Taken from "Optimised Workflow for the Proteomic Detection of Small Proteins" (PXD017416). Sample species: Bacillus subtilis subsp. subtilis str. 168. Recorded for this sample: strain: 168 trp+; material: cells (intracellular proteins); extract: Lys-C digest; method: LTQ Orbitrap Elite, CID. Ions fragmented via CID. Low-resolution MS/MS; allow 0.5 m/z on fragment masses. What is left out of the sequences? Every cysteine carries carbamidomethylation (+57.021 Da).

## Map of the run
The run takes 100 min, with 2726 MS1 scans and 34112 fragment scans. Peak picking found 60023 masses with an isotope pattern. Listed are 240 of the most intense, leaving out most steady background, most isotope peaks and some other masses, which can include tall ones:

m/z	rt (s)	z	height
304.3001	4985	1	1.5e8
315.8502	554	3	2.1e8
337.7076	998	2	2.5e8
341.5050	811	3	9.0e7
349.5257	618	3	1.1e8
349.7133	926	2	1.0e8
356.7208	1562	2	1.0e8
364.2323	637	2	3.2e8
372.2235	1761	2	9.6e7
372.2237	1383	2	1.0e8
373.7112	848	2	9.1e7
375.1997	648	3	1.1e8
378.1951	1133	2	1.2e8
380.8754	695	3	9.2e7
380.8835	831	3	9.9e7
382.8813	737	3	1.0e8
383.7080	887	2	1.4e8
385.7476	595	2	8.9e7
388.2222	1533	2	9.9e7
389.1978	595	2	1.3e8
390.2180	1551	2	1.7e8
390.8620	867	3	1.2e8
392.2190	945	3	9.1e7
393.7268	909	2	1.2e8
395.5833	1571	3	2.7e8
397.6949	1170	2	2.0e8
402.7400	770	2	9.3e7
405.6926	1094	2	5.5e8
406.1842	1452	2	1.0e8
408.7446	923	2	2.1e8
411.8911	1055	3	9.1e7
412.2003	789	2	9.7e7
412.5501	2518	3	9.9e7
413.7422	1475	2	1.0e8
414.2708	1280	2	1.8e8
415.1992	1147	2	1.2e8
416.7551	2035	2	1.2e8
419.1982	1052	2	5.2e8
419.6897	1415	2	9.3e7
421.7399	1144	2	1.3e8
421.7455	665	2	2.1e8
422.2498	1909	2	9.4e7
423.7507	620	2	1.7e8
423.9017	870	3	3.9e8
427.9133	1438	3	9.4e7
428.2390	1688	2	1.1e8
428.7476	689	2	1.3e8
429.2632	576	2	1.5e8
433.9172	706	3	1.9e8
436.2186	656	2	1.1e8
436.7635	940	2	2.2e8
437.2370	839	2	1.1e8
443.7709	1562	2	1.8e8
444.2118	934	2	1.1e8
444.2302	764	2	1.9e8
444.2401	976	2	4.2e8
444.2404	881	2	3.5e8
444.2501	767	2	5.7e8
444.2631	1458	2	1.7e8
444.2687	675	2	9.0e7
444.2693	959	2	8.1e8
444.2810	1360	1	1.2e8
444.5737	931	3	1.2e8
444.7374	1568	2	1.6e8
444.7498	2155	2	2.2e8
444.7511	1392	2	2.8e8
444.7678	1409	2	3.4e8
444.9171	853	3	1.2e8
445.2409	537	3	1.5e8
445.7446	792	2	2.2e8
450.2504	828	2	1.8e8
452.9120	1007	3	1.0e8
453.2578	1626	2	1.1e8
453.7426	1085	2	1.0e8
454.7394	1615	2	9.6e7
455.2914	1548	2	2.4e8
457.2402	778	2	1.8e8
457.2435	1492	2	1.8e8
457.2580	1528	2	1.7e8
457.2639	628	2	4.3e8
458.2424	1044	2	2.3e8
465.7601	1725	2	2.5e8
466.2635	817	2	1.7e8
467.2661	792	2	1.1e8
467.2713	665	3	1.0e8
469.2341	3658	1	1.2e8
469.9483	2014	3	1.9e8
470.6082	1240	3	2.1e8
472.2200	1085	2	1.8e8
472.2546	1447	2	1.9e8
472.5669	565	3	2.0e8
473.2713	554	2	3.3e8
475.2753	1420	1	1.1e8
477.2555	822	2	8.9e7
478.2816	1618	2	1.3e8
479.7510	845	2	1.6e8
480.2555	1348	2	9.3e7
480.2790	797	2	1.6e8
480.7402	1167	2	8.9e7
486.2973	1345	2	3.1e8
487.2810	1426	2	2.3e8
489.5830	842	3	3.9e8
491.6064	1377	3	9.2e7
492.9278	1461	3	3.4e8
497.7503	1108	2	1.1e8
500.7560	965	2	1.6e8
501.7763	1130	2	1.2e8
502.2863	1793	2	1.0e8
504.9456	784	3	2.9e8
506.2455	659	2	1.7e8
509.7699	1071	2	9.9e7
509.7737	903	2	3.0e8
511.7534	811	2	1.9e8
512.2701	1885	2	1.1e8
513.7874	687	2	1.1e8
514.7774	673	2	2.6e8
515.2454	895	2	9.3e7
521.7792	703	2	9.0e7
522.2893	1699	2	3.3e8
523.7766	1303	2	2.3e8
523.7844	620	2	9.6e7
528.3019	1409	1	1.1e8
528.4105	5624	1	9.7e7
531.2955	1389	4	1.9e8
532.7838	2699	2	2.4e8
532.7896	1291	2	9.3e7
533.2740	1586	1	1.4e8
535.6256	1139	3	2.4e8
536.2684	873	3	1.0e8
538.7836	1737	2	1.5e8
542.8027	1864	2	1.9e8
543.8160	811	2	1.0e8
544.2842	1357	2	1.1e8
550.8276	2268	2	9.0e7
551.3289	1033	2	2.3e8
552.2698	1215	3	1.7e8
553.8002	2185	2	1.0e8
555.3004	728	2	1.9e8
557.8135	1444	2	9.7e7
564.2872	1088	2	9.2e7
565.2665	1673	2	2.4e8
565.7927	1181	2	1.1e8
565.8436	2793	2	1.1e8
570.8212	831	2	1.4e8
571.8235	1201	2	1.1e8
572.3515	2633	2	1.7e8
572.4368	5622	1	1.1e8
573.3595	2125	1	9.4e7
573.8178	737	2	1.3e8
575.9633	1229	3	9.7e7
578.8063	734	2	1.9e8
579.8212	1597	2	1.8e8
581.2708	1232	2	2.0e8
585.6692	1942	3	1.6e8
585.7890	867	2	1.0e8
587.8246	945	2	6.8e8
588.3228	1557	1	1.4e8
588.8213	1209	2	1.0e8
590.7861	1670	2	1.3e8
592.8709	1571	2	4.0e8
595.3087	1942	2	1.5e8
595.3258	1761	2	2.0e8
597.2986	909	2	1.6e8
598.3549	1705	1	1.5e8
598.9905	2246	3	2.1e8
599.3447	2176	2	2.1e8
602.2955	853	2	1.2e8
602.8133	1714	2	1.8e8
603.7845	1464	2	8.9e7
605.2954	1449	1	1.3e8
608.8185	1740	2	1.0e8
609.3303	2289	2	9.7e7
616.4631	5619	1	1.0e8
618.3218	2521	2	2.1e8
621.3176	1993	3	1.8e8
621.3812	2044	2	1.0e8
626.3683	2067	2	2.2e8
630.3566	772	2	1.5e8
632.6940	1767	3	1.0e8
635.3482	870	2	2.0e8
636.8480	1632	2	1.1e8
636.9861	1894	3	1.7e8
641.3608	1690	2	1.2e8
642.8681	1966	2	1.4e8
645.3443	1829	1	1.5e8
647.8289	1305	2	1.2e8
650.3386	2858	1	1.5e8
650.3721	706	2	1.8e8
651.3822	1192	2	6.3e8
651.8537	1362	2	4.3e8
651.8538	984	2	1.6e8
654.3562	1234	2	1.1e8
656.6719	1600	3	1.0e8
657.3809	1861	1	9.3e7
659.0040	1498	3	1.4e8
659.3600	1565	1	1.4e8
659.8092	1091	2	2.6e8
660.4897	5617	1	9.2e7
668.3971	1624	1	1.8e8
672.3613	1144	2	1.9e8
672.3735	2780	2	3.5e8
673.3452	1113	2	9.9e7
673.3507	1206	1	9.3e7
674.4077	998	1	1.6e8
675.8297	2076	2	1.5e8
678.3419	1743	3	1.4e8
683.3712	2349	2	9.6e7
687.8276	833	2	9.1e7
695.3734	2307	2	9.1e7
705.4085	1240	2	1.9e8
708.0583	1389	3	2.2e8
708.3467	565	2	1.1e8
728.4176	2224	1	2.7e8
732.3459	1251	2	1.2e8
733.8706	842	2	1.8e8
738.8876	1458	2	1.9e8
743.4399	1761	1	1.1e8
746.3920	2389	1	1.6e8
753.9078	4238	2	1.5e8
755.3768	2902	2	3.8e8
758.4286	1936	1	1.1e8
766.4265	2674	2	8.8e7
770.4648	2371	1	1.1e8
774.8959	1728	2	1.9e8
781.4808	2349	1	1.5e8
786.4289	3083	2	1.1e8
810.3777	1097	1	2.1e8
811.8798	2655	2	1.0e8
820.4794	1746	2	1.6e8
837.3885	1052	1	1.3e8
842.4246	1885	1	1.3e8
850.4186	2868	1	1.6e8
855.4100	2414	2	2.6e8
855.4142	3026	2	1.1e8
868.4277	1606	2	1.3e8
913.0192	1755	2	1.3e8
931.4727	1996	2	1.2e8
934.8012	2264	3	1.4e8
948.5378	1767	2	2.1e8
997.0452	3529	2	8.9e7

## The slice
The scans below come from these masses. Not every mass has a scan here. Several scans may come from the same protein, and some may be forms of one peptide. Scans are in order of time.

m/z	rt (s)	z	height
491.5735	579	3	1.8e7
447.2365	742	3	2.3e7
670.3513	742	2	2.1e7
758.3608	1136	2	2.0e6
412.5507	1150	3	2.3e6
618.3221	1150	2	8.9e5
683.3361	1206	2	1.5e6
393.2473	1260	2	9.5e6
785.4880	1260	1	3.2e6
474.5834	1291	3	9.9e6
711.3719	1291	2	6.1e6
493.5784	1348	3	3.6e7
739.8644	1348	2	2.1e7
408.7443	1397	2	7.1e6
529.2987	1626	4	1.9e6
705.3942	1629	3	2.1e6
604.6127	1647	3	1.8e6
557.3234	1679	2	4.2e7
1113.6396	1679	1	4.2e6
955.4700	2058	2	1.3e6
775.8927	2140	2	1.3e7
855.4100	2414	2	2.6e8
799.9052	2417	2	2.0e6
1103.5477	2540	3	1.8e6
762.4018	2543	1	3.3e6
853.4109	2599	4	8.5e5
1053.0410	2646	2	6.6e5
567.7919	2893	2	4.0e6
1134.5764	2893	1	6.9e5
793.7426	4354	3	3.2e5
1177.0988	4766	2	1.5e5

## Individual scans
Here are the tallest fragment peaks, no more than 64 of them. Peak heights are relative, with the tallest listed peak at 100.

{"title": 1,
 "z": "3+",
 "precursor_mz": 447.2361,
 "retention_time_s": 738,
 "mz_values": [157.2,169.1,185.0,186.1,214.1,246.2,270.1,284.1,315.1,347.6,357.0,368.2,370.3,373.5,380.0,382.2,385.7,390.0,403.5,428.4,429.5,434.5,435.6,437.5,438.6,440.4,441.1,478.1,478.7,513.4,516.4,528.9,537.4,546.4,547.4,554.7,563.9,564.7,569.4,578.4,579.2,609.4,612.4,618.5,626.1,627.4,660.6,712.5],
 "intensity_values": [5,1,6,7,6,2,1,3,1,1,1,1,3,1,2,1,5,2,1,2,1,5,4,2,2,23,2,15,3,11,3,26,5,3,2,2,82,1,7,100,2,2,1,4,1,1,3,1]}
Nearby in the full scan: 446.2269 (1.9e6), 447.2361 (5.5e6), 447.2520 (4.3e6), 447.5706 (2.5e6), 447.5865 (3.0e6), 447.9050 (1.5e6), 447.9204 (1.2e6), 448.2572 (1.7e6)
Explained peaks: {"y9^2": 478.1, "y10^2": 528.9, "y11^2": 578.4, "b2": 185.0, "b3": 284.1}
Candidate: AIVTPTESGHTAR
Confidence in the match: near certain

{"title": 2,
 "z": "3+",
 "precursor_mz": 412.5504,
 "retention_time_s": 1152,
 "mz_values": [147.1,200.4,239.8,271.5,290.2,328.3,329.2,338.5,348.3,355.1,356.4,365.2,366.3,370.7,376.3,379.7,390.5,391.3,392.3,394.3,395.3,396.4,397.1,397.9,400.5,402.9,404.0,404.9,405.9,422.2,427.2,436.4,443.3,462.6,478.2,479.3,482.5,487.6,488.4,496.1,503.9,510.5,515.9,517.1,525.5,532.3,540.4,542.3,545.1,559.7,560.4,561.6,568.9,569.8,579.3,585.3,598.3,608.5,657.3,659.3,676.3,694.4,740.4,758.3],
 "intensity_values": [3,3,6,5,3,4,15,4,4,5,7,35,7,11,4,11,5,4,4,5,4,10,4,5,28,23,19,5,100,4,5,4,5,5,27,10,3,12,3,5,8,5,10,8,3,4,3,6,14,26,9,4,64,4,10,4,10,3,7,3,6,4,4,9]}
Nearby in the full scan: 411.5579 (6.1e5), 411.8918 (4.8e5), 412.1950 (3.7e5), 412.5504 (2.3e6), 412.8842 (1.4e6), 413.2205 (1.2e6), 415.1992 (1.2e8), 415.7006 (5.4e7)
Explained peaks: {"y1": 147.1, "y3": 365.2, "y4": 478.2, "y5": 579.3, "y6": 694.4, "y10^2": 540.4, "y11^2": 568.9, "b6": 542.3, "b7": 657.3, "b7^2": 329.2, "b8": 758.3, "y7-H2O^2": 396.4, "b8-H2O^2": 370.7, "b8^2 or y11^3": 379.7, "y3 M+1": 366.3, "y4 M+1": 479.3}
Candidate: VGRGGDDTLFAK
Confidence in the match: near certain

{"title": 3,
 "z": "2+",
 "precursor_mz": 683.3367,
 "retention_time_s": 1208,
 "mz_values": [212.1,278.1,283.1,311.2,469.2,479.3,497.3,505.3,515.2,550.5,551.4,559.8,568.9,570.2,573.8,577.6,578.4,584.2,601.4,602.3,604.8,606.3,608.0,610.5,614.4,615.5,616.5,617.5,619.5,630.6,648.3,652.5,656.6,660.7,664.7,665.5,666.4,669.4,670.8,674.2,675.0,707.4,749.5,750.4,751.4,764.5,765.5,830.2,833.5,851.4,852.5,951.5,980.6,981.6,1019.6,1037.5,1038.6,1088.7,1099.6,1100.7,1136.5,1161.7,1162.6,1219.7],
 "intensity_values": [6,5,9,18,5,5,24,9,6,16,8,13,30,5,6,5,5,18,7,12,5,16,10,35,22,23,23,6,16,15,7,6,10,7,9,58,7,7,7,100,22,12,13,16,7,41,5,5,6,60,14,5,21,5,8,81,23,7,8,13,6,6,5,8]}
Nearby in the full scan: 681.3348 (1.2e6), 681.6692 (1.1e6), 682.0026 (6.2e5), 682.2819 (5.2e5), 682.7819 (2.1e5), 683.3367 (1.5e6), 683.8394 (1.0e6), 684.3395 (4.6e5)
Explained peaks: {"y2": 278.1, "y4": 505.3, "y5": 606.3, "y6": 707.4, "y7": 764.5, "y8": 851.4, "y9": 980.6, "y10": 1037.5, "y11": 1136.5, "y11^2": 568.9, "y12^2": 619.5, "b6": 515.2, "b7": 602.3, "y10-H2O": 1019.6, "y12-H2O^2": 610.5, "b3-H2O": 212.1, "b4-H2O": 311.2, "b6-H2O": 497.3, "b7-H2O": 584.2, "parent-H2O^2": 674.2, "y7 M+1": 765.5, "y8 M+1": 852.5, "y9 M+1": 981.6, "y10 M+1": 1038.6}
Candidate: AGTVGESGTTNLMK
Confidence in the match: near certain

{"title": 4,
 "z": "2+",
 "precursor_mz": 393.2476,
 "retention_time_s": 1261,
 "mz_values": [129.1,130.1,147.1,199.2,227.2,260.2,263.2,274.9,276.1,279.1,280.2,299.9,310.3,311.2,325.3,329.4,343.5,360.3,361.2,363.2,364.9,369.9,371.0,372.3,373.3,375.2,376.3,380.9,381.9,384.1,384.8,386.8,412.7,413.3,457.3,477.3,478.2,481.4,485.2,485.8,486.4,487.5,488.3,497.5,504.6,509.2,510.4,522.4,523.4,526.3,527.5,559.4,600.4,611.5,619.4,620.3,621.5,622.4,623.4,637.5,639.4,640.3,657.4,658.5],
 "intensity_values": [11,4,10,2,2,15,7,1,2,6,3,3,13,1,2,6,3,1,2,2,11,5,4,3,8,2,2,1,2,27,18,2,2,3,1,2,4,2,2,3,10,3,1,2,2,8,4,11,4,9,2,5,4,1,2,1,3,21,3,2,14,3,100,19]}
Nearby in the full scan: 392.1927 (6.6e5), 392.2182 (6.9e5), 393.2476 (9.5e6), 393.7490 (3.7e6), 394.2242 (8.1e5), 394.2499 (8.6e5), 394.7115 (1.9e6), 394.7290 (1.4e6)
Explained peaks: {"y1": 147.1, "y2": 260.2, "y3": 373.3, "y4": 486.4, "y6": 657.4, "b4": 413.3, "b5": 526.3, "b6": 639.4, "y1-H2O": 129.1, "b5-NH3": 509.2, "b6-H2O": 621.5, "b6-NH3": 622.4, "parent-H2O^2": 384.1, "y4 M+1": 487.5, "b5 M+1": 527.5, "b6-NH3 M+1": 623.4, "b6 M+1": 640.3, "y6 M+1": 658.5}
Candidate: QNGLLLK
Confidence in the match: very likely

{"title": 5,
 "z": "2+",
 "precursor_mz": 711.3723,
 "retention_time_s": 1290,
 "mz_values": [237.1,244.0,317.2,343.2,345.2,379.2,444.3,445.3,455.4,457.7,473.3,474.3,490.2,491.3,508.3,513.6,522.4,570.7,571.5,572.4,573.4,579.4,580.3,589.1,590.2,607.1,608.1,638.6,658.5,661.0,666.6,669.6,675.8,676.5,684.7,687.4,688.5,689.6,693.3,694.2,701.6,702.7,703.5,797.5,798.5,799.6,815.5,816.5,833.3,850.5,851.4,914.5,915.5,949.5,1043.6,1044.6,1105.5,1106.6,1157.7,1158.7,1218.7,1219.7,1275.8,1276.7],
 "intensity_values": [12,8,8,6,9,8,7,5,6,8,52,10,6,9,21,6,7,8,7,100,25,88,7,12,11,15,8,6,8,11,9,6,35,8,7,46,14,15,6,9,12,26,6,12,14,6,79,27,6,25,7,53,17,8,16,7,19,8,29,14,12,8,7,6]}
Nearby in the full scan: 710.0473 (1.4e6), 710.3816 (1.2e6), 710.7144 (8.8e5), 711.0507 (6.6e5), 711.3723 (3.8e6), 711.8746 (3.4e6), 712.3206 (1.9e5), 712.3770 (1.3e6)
Explained peaks: {"y3": 317.2, "y4": 473.3, "y5": 572.4, "y6": 687.4, "y7": 815.5, "y8": 914.5, "y8^2": 457.7, "y9": 1043.6, "y9^2": 522.4, "y10": 1157.7, "y10^2": 579.4, "y11^2": 661.0, "b3": 379.2, "b4": 508.3, "b7": 850.5, "b8": 949.5, "b9": 1105.5, "b10": 1218.7, "b11": 1275.8, "y4-H2O": 455.4, "y7-H2O": 797.5, "y7-NH3": 798.5, "b4-H2O": 490.2, "b4-NH3": 491.3, "b5-H2O": 589.1, "b7-NH3": 833.3, "a2": 237.1, "parent-H2O^2": 702.7, "y4 M+1": 474.3, "y5 M+1": 573.4, "y6 M+1": 688.5, "y7-NH3 M+1": 799.6, "y7 M+1": 816.5, "b7 M+1": 851.4, "y8 M+1": 915.5, "y9 M+1": 1044.6, "b9 M+1": 1106.6, "y10 M+1": 1158.7, "b10 M+1": 1219.7, "b11 M+1": 1276.7}
Candidate: TYNEVQDVRIGK
Confidence in the match: near certain

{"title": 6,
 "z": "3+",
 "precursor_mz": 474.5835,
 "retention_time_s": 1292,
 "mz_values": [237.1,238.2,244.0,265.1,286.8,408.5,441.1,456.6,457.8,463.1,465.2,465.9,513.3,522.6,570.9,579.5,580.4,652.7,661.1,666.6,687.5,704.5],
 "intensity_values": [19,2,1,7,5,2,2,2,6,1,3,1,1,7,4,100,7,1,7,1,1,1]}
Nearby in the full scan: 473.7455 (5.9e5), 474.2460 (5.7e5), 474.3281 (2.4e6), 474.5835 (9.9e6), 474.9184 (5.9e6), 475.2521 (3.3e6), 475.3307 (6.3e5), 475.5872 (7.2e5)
Same neutral mass as scan 5, at another charge and at about the same time. Recurring here: scan 5's y8^2, y9^2, y10^2 and y11^2.
Explained peaks: {"y5^2": 286.8, "y8^2": 457.8, "y9^2": 522.6, "y10^2": 579.5, "y11^2": 661.1, "b2": 265.1, "a2 or y4^2": 237.1}
Candidate: TYNEVQDVRIGK
Confidence in the match: near certain

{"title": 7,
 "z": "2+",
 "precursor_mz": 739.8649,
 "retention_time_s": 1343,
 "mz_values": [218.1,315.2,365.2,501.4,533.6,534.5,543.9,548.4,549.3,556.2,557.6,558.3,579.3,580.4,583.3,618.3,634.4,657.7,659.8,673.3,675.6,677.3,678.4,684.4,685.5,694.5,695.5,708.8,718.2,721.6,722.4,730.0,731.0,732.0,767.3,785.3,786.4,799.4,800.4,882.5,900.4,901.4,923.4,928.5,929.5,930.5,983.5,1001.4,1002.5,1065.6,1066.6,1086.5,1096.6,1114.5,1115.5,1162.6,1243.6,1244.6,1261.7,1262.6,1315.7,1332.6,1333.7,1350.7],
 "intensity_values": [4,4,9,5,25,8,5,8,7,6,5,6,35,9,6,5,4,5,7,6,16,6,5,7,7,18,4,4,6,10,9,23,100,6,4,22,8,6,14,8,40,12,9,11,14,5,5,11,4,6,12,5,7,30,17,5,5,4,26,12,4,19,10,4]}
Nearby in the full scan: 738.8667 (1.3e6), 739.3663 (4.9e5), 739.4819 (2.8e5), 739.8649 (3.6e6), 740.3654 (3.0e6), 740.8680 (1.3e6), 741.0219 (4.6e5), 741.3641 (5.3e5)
Compared with scan 2, this peptide measures about 243.09 Da heavier. Shared peaks include scan 2's y3, y5 and y6. Moved by the same mass: that scan's b6 to 785.3 (b8 here), b7 to 900.4 (b9 here), b8 to 1001.4 (b10 here).
Explained peaks: {"y2": 218.1, "y3": 365.2, "y5": 579.3, "y6": 694.5, "y9": 923.4, "y12^2": 618.3, "y13^2": 675.6, "b5": 556.2, "b8": 785.3, "b9": 900.4, "b10": 1001.4, "b11": 1114.5, "b12": 1261.7, "b13": 1332.6, "y6-NH3": 677.3, "b8-H2O": 767.3, "b9-H2O": 882.5, "b10-H2O": 983.5, "b11-H2O": 1096.6, "b12-H2O": 1243.6, "b13-NH3": 1315.7, "a3": 315.2, "a11": 1086.5, "parent-H2O^2": 731.0, "y5 M+1": 580.4, "y6 M+1": 695.5, "b8 M+1": 786.4, "b9 M+1": 901.4, "b10 M+1": 1002.5, "b11 M+1": 1115.5, "b12 M+1": 1262.6, "b13 M+1": 1333.7}
Candidate: ENVGRGGDDTLFAK
Confidence in the match: near certain

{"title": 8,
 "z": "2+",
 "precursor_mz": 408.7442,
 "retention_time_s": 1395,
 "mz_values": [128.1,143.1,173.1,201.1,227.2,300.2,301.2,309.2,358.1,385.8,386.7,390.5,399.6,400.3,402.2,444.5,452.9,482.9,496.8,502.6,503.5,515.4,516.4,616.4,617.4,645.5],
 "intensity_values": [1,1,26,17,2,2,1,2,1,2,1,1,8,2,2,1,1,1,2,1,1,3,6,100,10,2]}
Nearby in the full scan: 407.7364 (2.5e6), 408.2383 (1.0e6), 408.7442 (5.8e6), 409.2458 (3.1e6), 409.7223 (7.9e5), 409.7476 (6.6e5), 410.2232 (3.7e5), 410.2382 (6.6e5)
Explained peaks: {"y6": 616.4, "b2": 201.1, "a2": 173.1, "parent-H2O^2": 399.6, "y6 M+1": 617.4}
Candidate: TVGDIIAK
Confidence in the match: toss-up

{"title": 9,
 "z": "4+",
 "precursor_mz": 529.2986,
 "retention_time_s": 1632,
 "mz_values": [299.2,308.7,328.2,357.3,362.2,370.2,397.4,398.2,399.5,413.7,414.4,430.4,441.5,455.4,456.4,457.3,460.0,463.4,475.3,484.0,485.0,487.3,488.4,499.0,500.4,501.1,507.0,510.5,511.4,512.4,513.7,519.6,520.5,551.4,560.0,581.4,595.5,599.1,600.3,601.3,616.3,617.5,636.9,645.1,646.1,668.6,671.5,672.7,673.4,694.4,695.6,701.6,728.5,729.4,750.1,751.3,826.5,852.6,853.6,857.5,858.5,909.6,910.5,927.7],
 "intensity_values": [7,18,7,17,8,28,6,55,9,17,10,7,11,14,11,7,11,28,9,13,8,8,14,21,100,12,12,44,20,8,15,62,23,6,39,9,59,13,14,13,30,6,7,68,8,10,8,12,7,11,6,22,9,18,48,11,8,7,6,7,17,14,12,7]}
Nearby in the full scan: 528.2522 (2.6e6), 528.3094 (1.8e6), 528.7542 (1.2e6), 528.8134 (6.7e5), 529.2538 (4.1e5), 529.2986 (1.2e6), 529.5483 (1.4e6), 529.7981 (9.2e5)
Explained peaks: {"y9^2": 510.5, "y10^2": 560.0, "y11^2": 595.5, "y11^3": 397.4, "y12^2": 645.1, "y12^3": 430.4, "y13^2": 701.6, "y14^2": 750.1, "y14^3": 500.4, "b5": 616.3, "b5^2": 308.7, "b6^2": 357.3, "b7": 826.5, "b7^2": 413.7, "b8^2": 463.4, "b9^2": 499.0, "b11^2 or y17^3": 599.1, "b5 M+1": 617.5}
Candidate: YRPQAPIVAVTVNDSISRK
Confidence in the match: very likely

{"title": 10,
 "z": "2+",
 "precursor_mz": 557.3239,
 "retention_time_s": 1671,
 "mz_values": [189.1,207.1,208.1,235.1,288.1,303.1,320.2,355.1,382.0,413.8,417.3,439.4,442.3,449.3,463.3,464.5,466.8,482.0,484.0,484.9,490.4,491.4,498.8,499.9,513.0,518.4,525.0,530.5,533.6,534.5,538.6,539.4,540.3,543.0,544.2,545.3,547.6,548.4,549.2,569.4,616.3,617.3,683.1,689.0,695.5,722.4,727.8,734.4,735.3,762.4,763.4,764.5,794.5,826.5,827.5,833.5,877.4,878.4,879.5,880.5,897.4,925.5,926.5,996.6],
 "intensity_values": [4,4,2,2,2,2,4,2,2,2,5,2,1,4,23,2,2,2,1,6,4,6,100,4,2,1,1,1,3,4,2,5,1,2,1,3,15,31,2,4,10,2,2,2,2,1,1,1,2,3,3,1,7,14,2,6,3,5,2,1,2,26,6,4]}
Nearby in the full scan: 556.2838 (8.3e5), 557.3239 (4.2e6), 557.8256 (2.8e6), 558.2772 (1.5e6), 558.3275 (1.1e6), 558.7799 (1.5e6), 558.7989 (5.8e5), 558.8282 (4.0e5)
Relative to scan 9, the neutral mass is about 1000.53 Da lighter. Shared peaks include scan 9's b5, b7, b8^2 and b9^2.
Explained peaks: {"y2": 189.1, "y3": 288.1, "y6": 569.4, "y8": 794.5, "b2": 320.2, "b3": 417.3, "b4": 545.3, "b5": 616.3, "b7": 826.5, "b8": 925.5, "b8^2": 463.3, "b9": 996.6, "b9^2": 498.8, "b2-NH3": 303.1, "parent-H2O^2": 548.4, "b5 M+1": 617.3, "b7 M+1": 827.5, "b8 M+1": 926.5}
Candidate: YRPQAPIVAV
Confidence in the match: near certain

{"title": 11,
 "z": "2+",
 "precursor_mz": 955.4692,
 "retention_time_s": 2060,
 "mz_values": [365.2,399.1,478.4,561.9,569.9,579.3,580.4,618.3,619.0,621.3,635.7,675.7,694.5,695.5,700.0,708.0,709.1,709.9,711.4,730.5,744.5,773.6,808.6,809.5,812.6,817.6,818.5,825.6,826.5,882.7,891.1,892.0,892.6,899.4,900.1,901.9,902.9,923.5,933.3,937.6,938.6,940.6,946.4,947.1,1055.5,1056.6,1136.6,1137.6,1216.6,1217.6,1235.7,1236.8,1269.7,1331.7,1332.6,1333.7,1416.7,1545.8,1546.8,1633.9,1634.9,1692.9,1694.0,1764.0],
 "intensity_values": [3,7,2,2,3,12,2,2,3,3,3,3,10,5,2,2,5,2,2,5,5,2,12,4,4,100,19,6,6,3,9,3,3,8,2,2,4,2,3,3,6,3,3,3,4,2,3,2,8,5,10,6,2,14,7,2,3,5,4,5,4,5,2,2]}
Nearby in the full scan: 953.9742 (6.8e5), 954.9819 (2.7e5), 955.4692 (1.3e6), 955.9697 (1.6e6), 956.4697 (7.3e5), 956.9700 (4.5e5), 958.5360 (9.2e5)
Against scan 7, this peptide measures about 431.21 Da heavier. Shared peaks include scan 7's y3, y5, y6 and y9. Moved by the same mass: scan 7's b8 to 1216.6 (b12 here), b9 to 1331.7 (b13 here), b11 to 1545.8 (b15 here), b12 to 1692.9 (b16 here), b13 to 1764.0 (b17 here).
Explained peaks: {"y3": 365.2, "y4": 478.4, "y5": 579.3, "y6": 694.5, "y7": 809.5, "y9": 923.5, "y11": 1136.6, "y12": 1235.7, "y16": 1633.9, "y16^2": 817.6, "b12": 1216.6, "b13": 1331.7, "b15": 1545.8, "b16": 1692.9, "b17": 1764.0, "y16-H2O^2": 808.6, "y5 M+1": 580.4, "y6 M+1": 695.5, "y11 M+1": 1137.6, "b12 M+1": 1217.6, "y12 M+1": 1236.8, "b13 M+1": 1332.6, "b15 M+1": 1546.8, "y16 M+1": 1634.9, "b16 M+1": 1694.0}
Candidate: IYPGEN(+0.98)VGRGGDDTLFAK
Confidence in the match: very likely

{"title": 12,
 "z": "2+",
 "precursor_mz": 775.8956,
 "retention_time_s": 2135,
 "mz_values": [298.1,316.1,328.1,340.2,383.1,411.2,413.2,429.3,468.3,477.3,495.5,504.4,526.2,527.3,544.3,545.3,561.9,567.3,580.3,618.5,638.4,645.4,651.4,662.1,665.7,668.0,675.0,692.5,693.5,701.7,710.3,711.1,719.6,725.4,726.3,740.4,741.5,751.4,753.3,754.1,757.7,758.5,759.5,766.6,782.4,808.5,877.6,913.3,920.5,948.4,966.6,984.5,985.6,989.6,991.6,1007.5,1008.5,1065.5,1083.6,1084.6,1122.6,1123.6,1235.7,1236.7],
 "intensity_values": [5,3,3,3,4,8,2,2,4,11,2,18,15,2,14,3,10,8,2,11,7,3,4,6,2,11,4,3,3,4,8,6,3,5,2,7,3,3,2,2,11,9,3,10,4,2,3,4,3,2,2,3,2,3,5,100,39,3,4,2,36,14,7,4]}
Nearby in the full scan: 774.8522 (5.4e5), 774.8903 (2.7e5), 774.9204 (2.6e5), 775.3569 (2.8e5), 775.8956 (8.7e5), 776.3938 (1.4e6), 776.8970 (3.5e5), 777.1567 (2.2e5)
Explained peaks: {"y3": 340.2, "y4": 468.3, "y5": 567.3, "y6": 638.4, "y7": 725.4, "y8": 782.4, "y10": 1007.5, "y10^2": 504.4, "y11": 1122.6, "y11^2": 561.9, "y12": 1235.7, "y12^2": 618.5, "y13^2": 668.0, "b3": 316.1, "b4": 429.3, "b5": 544.3, "b10": 984.5, "b11": 1083.6, "y10-H2O": 989.6, "b3-H2O": 298.1, "b4-H2O": 411.2, "b5-H2O": 526.2, "b7-H2O": 751.4, "b8-H2O": 808.5, "b11-H2O": 1065.5, "parent-H2O^2": 766.6, "b5 M+1": 545.3, "y7 M+1": 726.3, "b10 M+1": 985.6, "y10 M+1": 1008.5, "b11 M+1": 1084.6, "y11 M+1": 1123.6, "y12 M+1": 1236.7}
Candidate: ESVLDPQGSAVQHAL
Confidence in the match: near certain

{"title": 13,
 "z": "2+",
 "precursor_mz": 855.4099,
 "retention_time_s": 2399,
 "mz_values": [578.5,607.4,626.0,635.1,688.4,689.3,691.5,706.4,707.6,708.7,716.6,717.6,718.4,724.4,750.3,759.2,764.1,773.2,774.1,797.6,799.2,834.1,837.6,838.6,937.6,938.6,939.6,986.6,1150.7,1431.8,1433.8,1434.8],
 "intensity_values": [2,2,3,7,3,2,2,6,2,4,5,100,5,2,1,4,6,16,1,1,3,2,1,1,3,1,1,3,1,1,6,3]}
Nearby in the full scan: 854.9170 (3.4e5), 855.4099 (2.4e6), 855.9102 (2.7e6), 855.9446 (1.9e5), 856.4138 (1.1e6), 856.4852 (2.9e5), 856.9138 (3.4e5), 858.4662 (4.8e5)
Explained peaks: {"y7": 724.4, "y9": 937.6, "y14": 1433.8, "y14^2": 717.6, "y15^2": 799.2, "b9": 986.6, "b14": 1431.8, "b14^2": 716.6, "b15^2": 773.2, "y7-H2O": 706.4, "y9 M+1": 938.6, "y14 M+1": 1434.8}
Candidate: IYPGENVGRGGDDTLF
Confidence in the match: very likely

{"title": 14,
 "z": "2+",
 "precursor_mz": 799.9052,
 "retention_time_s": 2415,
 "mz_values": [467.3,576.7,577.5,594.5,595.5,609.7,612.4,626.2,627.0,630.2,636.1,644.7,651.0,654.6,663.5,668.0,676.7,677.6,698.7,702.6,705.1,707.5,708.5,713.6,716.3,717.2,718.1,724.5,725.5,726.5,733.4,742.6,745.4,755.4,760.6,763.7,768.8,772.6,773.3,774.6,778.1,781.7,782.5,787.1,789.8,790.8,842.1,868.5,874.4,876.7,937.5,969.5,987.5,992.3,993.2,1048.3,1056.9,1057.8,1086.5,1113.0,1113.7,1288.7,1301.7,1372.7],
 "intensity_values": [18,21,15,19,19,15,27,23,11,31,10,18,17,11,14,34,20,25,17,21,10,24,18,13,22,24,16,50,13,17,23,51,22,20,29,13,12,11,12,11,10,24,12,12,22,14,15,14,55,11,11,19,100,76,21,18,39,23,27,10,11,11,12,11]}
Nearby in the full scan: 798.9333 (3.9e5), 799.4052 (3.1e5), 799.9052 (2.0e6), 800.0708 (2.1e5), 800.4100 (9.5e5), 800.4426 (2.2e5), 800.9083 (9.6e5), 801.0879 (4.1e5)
Explained peaks: {"y3": 467.3, "y4": 630.2, "y5": 745.4, "y6": 874.4, "y7": 987.5, "y8": 1086.5, "y10": 1301.7, "y11": 1372.7, "b6": 612.4, "b9": 969.5, "b11": 1288.7, "b7-H2O": 707.5, "y9^2 or b6-H2O": 594.5}
Candidate: LLANTVIEDYRYE
Confidence in the match: near certain

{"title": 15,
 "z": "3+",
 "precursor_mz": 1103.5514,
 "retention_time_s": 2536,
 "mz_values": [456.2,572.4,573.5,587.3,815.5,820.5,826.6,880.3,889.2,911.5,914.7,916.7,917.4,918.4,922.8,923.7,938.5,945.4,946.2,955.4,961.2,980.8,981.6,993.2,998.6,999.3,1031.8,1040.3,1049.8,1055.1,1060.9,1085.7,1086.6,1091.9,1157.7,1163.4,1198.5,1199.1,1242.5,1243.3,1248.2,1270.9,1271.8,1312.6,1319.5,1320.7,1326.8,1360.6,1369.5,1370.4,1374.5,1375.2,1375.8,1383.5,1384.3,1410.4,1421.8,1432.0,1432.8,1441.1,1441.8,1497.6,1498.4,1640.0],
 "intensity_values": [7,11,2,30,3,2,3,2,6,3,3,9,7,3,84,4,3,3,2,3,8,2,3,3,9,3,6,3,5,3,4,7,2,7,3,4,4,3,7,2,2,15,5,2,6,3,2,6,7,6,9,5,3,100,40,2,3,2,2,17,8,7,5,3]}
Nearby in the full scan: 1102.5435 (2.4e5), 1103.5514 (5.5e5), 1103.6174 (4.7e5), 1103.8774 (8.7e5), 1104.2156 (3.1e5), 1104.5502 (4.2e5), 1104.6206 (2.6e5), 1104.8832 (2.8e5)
Relative to scan 5, the neutral mass is about 1886.90 Da heavier. Shared peaks include scan 5's y5, y7, y8 and y10.
Explained peaks: {"y5": 572.4, "y7": 815.5, "y8": 914.7, "y10": 1157.7, "y12": 1421.8, "y15^2": 889.2, "y16^2": 945.4, "y23^2": 1270.9, "y25^2": 1383.5, "y25^3": 922.8, "y26^2": 1441.1, "y25-H2O^3": 916.7, "y27^3 or b27^3": 998.6, "y25-H2O^2 or y25-NH3^2": 1374.5, "y5 M+1": 573.5}
Candidate: ESVLDPQGSAVQHALHSMTYNEVQDVRIGK
Confidence in the match: near certain

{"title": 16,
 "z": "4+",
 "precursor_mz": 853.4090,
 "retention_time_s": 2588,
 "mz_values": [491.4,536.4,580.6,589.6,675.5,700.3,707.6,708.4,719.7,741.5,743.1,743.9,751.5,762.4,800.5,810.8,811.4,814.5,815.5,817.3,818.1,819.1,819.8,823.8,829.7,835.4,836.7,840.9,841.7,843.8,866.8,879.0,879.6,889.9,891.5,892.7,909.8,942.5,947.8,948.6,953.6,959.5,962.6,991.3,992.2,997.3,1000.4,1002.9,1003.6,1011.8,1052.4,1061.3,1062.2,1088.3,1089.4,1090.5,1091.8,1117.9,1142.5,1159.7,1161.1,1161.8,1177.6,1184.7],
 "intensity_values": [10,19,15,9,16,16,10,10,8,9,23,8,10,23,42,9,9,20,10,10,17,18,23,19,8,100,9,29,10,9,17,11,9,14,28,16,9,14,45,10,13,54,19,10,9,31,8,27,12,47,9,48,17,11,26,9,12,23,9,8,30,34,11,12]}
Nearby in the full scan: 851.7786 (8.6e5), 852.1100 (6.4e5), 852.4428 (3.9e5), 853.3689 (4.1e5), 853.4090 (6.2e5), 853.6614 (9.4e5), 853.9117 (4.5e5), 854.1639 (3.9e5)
Explained peaks: {"y4": 536.4, "y6": 814.5, "y7": 942.5, "y10": 1184.7, "y14^2": 835.4, "y15^2": 879.0, "y16^2": 947.8, "y17^2": 1011.8, "y18^2": 1061.3, "y20^2": 1161.1, "b5": 675.5, "b7": 891.5, "b8": 962.6, "b10": 1177.6, "b10^2": 589.6, "b21^3": 800.5, "b25^3": 959.5, "b26^3": 997.3, "b6 or b20^3": 762.4, "y6 M+1": 815.5, "b7 M+1": 892.7}
Candidate: REEFLSEAQSLVQHSRAEEGNAQYDLFEK
Confidence in the match: near certain

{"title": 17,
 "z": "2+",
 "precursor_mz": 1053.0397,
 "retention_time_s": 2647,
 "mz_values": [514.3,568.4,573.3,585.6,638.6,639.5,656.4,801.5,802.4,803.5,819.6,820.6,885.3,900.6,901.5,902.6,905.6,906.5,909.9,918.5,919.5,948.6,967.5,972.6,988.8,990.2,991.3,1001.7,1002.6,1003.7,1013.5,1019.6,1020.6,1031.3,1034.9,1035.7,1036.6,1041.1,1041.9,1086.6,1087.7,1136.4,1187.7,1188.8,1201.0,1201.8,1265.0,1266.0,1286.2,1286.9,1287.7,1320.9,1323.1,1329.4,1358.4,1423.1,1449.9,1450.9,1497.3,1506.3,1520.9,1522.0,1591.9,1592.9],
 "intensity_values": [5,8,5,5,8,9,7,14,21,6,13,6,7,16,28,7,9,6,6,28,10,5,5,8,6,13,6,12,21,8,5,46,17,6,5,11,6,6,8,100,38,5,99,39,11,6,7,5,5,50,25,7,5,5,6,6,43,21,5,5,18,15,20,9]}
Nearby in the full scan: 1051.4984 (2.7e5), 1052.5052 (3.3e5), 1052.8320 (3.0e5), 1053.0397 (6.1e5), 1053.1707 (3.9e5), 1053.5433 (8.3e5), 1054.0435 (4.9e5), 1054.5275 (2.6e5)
Explained peaks: {"y5": 573.3, "y10": 1086.6, "y11": 1187.7, "y12": 1286.9, "y13": 1449.9, "y14": 1520.9, "y15": 1591.9, "b6": 514.3, "b8": 656.4, "b9": 819.6, "b10": 918.5, "b11": 1019.6, "y9-NH3": 972.6, "b7-NH3": 568.4, "b8-NH3": 639.5, "b9-H2O": 801.5, "b9-NH3": 802.4, "b10-H2O": 900.6, "b10-NH3": 901.5, "b11-NH3": 1002.6, "b9-NH3 M+1": 803.5, "b9 M+1": 820.6, "b10-NH3 M+1": 902.6, "b10 M+1": 919.5, "b11-NH3 M+1": 1003.7, "b11 M+1": 1020.6, "y10 M+1": 1087.7, "y11 M+1": 1188.8, "y12 M+1": 1287.7, "y13 M+1": 1450.9, "y14 M+1": 1522.0, "y15 M+1": 1592.9}
Candidate: GGNTAIAAYVTPETADIEALK
Confidence in the match: very likely

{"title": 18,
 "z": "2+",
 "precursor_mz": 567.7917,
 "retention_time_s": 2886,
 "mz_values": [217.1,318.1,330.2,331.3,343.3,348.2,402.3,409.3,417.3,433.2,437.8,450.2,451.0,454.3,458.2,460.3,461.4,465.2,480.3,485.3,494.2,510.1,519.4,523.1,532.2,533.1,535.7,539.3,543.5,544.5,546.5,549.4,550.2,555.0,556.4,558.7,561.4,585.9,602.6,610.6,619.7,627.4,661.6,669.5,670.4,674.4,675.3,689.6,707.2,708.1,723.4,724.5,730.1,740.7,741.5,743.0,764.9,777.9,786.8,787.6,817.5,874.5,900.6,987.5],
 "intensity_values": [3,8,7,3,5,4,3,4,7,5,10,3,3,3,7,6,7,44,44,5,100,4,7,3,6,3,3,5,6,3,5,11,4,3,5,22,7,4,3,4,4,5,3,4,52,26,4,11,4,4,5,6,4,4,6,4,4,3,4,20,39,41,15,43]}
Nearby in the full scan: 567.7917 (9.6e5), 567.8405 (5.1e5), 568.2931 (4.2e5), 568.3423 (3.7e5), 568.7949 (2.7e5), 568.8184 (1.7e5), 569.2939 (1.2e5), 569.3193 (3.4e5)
Explained peaks: {"y3": 318.1, "y4": 465.2, "b3": 343.3, "b4": 458.2, "b6": 670.4, "b7": 817.5, "b8": 874.5, "b8^2": 437.8, "b9": 987.5, "b9^2": 494.2, "parent-H2O^2": 558.7}
Candidate: DARDIVFGIE
Confidence in the match: near certain

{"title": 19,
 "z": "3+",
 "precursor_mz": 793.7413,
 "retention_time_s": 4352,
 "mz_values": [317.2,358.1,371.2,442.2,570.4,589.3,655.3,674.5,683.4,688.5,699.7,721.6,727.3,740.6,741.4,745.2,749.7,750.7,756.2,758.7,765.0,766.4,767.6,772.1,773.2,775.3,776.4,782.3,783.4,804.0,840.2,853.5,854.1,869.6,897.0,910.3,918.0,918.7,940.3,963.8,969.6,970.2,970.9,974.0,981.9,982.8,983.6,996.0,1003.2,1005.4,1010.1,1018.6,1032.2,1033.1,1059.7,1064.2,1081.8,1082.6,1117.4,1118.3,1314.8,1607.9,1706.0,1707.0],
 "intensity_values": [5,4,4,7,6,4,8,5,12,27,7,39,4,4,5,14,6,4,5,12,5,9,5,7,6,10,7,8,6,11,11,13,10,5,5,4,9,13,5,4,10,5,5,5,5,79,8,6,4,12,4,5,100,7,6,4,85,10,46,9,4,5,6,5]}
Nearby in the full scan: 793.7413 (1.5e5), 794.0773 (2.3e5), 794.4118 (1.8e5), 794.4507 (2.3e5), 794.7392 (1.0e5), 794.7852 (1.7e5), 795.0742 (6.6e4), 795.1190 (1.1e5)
Explained peaks: {"y3": 317.2, "y6": 674.5, "y18^2": 1064.2, "b11": 1314.8, "b13^2": 804.0, "b14": 1706.0, "b14^2": 853.5, "b15^2": 918.0, "b16^2": 982.8, "b17^2": 1032.2, "b18^2": 1081.8, "b19^2": 1117.4, "y12-H2O^2": 741.4, "b14 M+1": 1707.0}
Candidate: (+26.02)-LLANTVIEDYRYEVEEVVAQ
Confidence in the match: likely

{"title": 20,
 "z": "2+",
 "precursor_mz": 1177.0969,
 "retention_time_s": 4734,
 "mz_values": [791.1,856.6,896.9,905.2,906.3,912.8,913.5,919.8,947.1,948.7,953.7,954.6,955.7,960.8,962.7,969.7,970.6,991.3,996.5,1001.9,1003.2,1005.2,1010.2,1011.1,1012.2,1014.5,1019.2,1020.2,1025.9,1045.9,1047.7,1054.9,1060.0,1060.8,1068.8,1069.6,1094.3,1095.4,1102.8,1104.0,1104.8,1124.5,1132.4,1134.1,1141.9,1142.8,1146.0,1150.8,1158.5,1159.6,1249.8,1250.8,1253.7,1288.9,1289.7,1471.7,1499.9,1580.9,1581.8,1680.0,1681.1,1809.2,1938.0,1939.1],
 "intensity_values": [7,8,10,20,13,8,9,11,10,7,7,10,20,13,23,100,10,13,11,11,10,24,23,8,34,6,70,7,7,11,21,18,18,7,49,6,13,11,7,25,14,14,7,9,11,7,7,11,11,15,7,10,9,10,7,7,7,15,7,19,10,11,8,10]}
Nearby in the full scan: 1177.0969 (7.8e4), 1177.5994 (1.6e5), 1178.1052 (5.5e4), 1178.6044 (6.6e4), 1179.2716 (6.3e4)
Against scan 14, this peptide measures about 754.38 Da heavier. Shared peaks include scan 14's b9 and b11. Shifted by that mass: scan 14's y5 to 1499.9 (y12 here).
Explained peaks: {"y12": 1499.9, "b9": 969.7, "b11": 1288.9, "b13": 1580.9, "b13^2": 791.1, "b14": 1680.0, "b15": 1809.2, "b15^2": 905.2, "b16": 1938.0, "b17^2": 1019.2, "b18^2": 1068.8, "y9-H2O": 1047.7, "b9 M+1": 970.6, "b11 M+1": 1289.7, "b13 M+1": 1581.8, "b14 M+1": 1681.1, "b16 M+1": 1939.1}
Candidate: LLANTVIEDYRYEVEEVVAQ
Confidence in the match: near certain

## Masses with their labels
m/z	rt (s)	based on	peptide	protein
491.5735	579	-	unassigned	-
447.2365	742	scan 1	AIVTPTESGHTAR	pyk
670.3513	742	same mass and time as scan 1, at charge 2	AIVTPTESGHTAR	pyk
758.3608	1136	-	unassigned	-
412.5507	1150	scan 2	VGRGGDDTLFAK	rpmA
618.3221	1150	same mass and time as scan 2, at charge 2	VGRGGDDTLFAK	rpmA
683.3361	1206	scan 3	AGTVGESGTTNLMK	pyk
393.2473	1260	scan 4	QNGLLLK	a variant or close relative of srfAB
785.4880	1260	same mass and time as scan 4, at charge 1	QNGLLLK	a variant or close relative of srfAB
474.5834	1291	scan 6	TYNEVQDVRIGK	purS
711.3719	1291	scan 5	TYNEVQDVRIGK	purS
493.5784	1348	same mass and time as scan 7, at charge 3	ENVGRGGDDTLFAK	rpmA
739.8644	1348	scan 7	ENVGRGGDDTLFAK	rpmA
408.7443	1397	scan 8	TVGDIIAK (uncertain)	pyk, if the peptide is right
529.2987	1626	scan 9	YRPQAPIVAVTVNDSISRK	pyk
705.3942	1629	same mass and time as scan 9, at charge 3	YRPQAPIVAVTVNDSISRK	pyk
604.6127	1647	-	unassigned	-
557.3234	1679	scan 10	YRPQAPIVAV	pyk
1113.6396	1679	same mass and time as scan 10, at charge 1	YRPQAPIVAV	pyk
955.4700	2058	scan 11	IYPGEN(+0.98)VGRGGDDTLFAK	rpmA
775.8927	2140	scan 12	ESVLDPQGSAVQHAL	purS
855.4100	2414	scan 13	IYPGENVGRGGDDTLF	rpmA
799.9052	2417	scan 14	LLANTVIEDYRYE	purS
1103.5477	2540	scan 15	ESVLDPQGSAVQHALHSMTYNEVQDVRIGK	purS
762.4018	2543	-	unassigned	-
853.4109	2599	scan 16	REEFLSEAQSLVQHSRAEEGNAQYDLFEK	ycnE
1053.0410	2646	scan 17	GGNTAIAAYVTPETADIEALK	srfAB
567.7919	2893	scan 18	DARDIVFGIE	pyk
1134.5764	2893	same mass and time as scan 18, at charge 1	DARDIVFGIE	pyk
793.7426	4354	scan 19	(+26.02)-LLANTVIEDYRYEVEEVVAQ (uncertain)	purS, if the peptide is right
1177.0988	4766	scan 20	LLANTVIEDYRYEVEEVVAQ	purS

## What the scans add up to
- Scans 1, 3, 9, 10 and 18: 5 peptides of Pyruvate kinase (pyk, P80885). These scans cover residues 174-183, 375-387, 392-410 and 455-468 of its 585 residues. Scan 8 may belong here too.
- Scans 2, 7, 11 and 13: 4 peptides of Large ribosomal subunit protein bL27 (rpmA, P05657). These scans cover residues 53-70 of its 94 residues.
- Scans 4 and 17: 2 peptides of Surfactin synthase subunit 2 (srfAB, Q04747) or of its close relatives.
- Scans 5, 6, 12, 14, 15 and 20: 5 peptides of Phosphoribosylformylglycinamidine synthase subunit PurS (purS, P12049). These scans cover residues 12-41 and 65-84 of its 84 residues. Scan 19 may belong here too.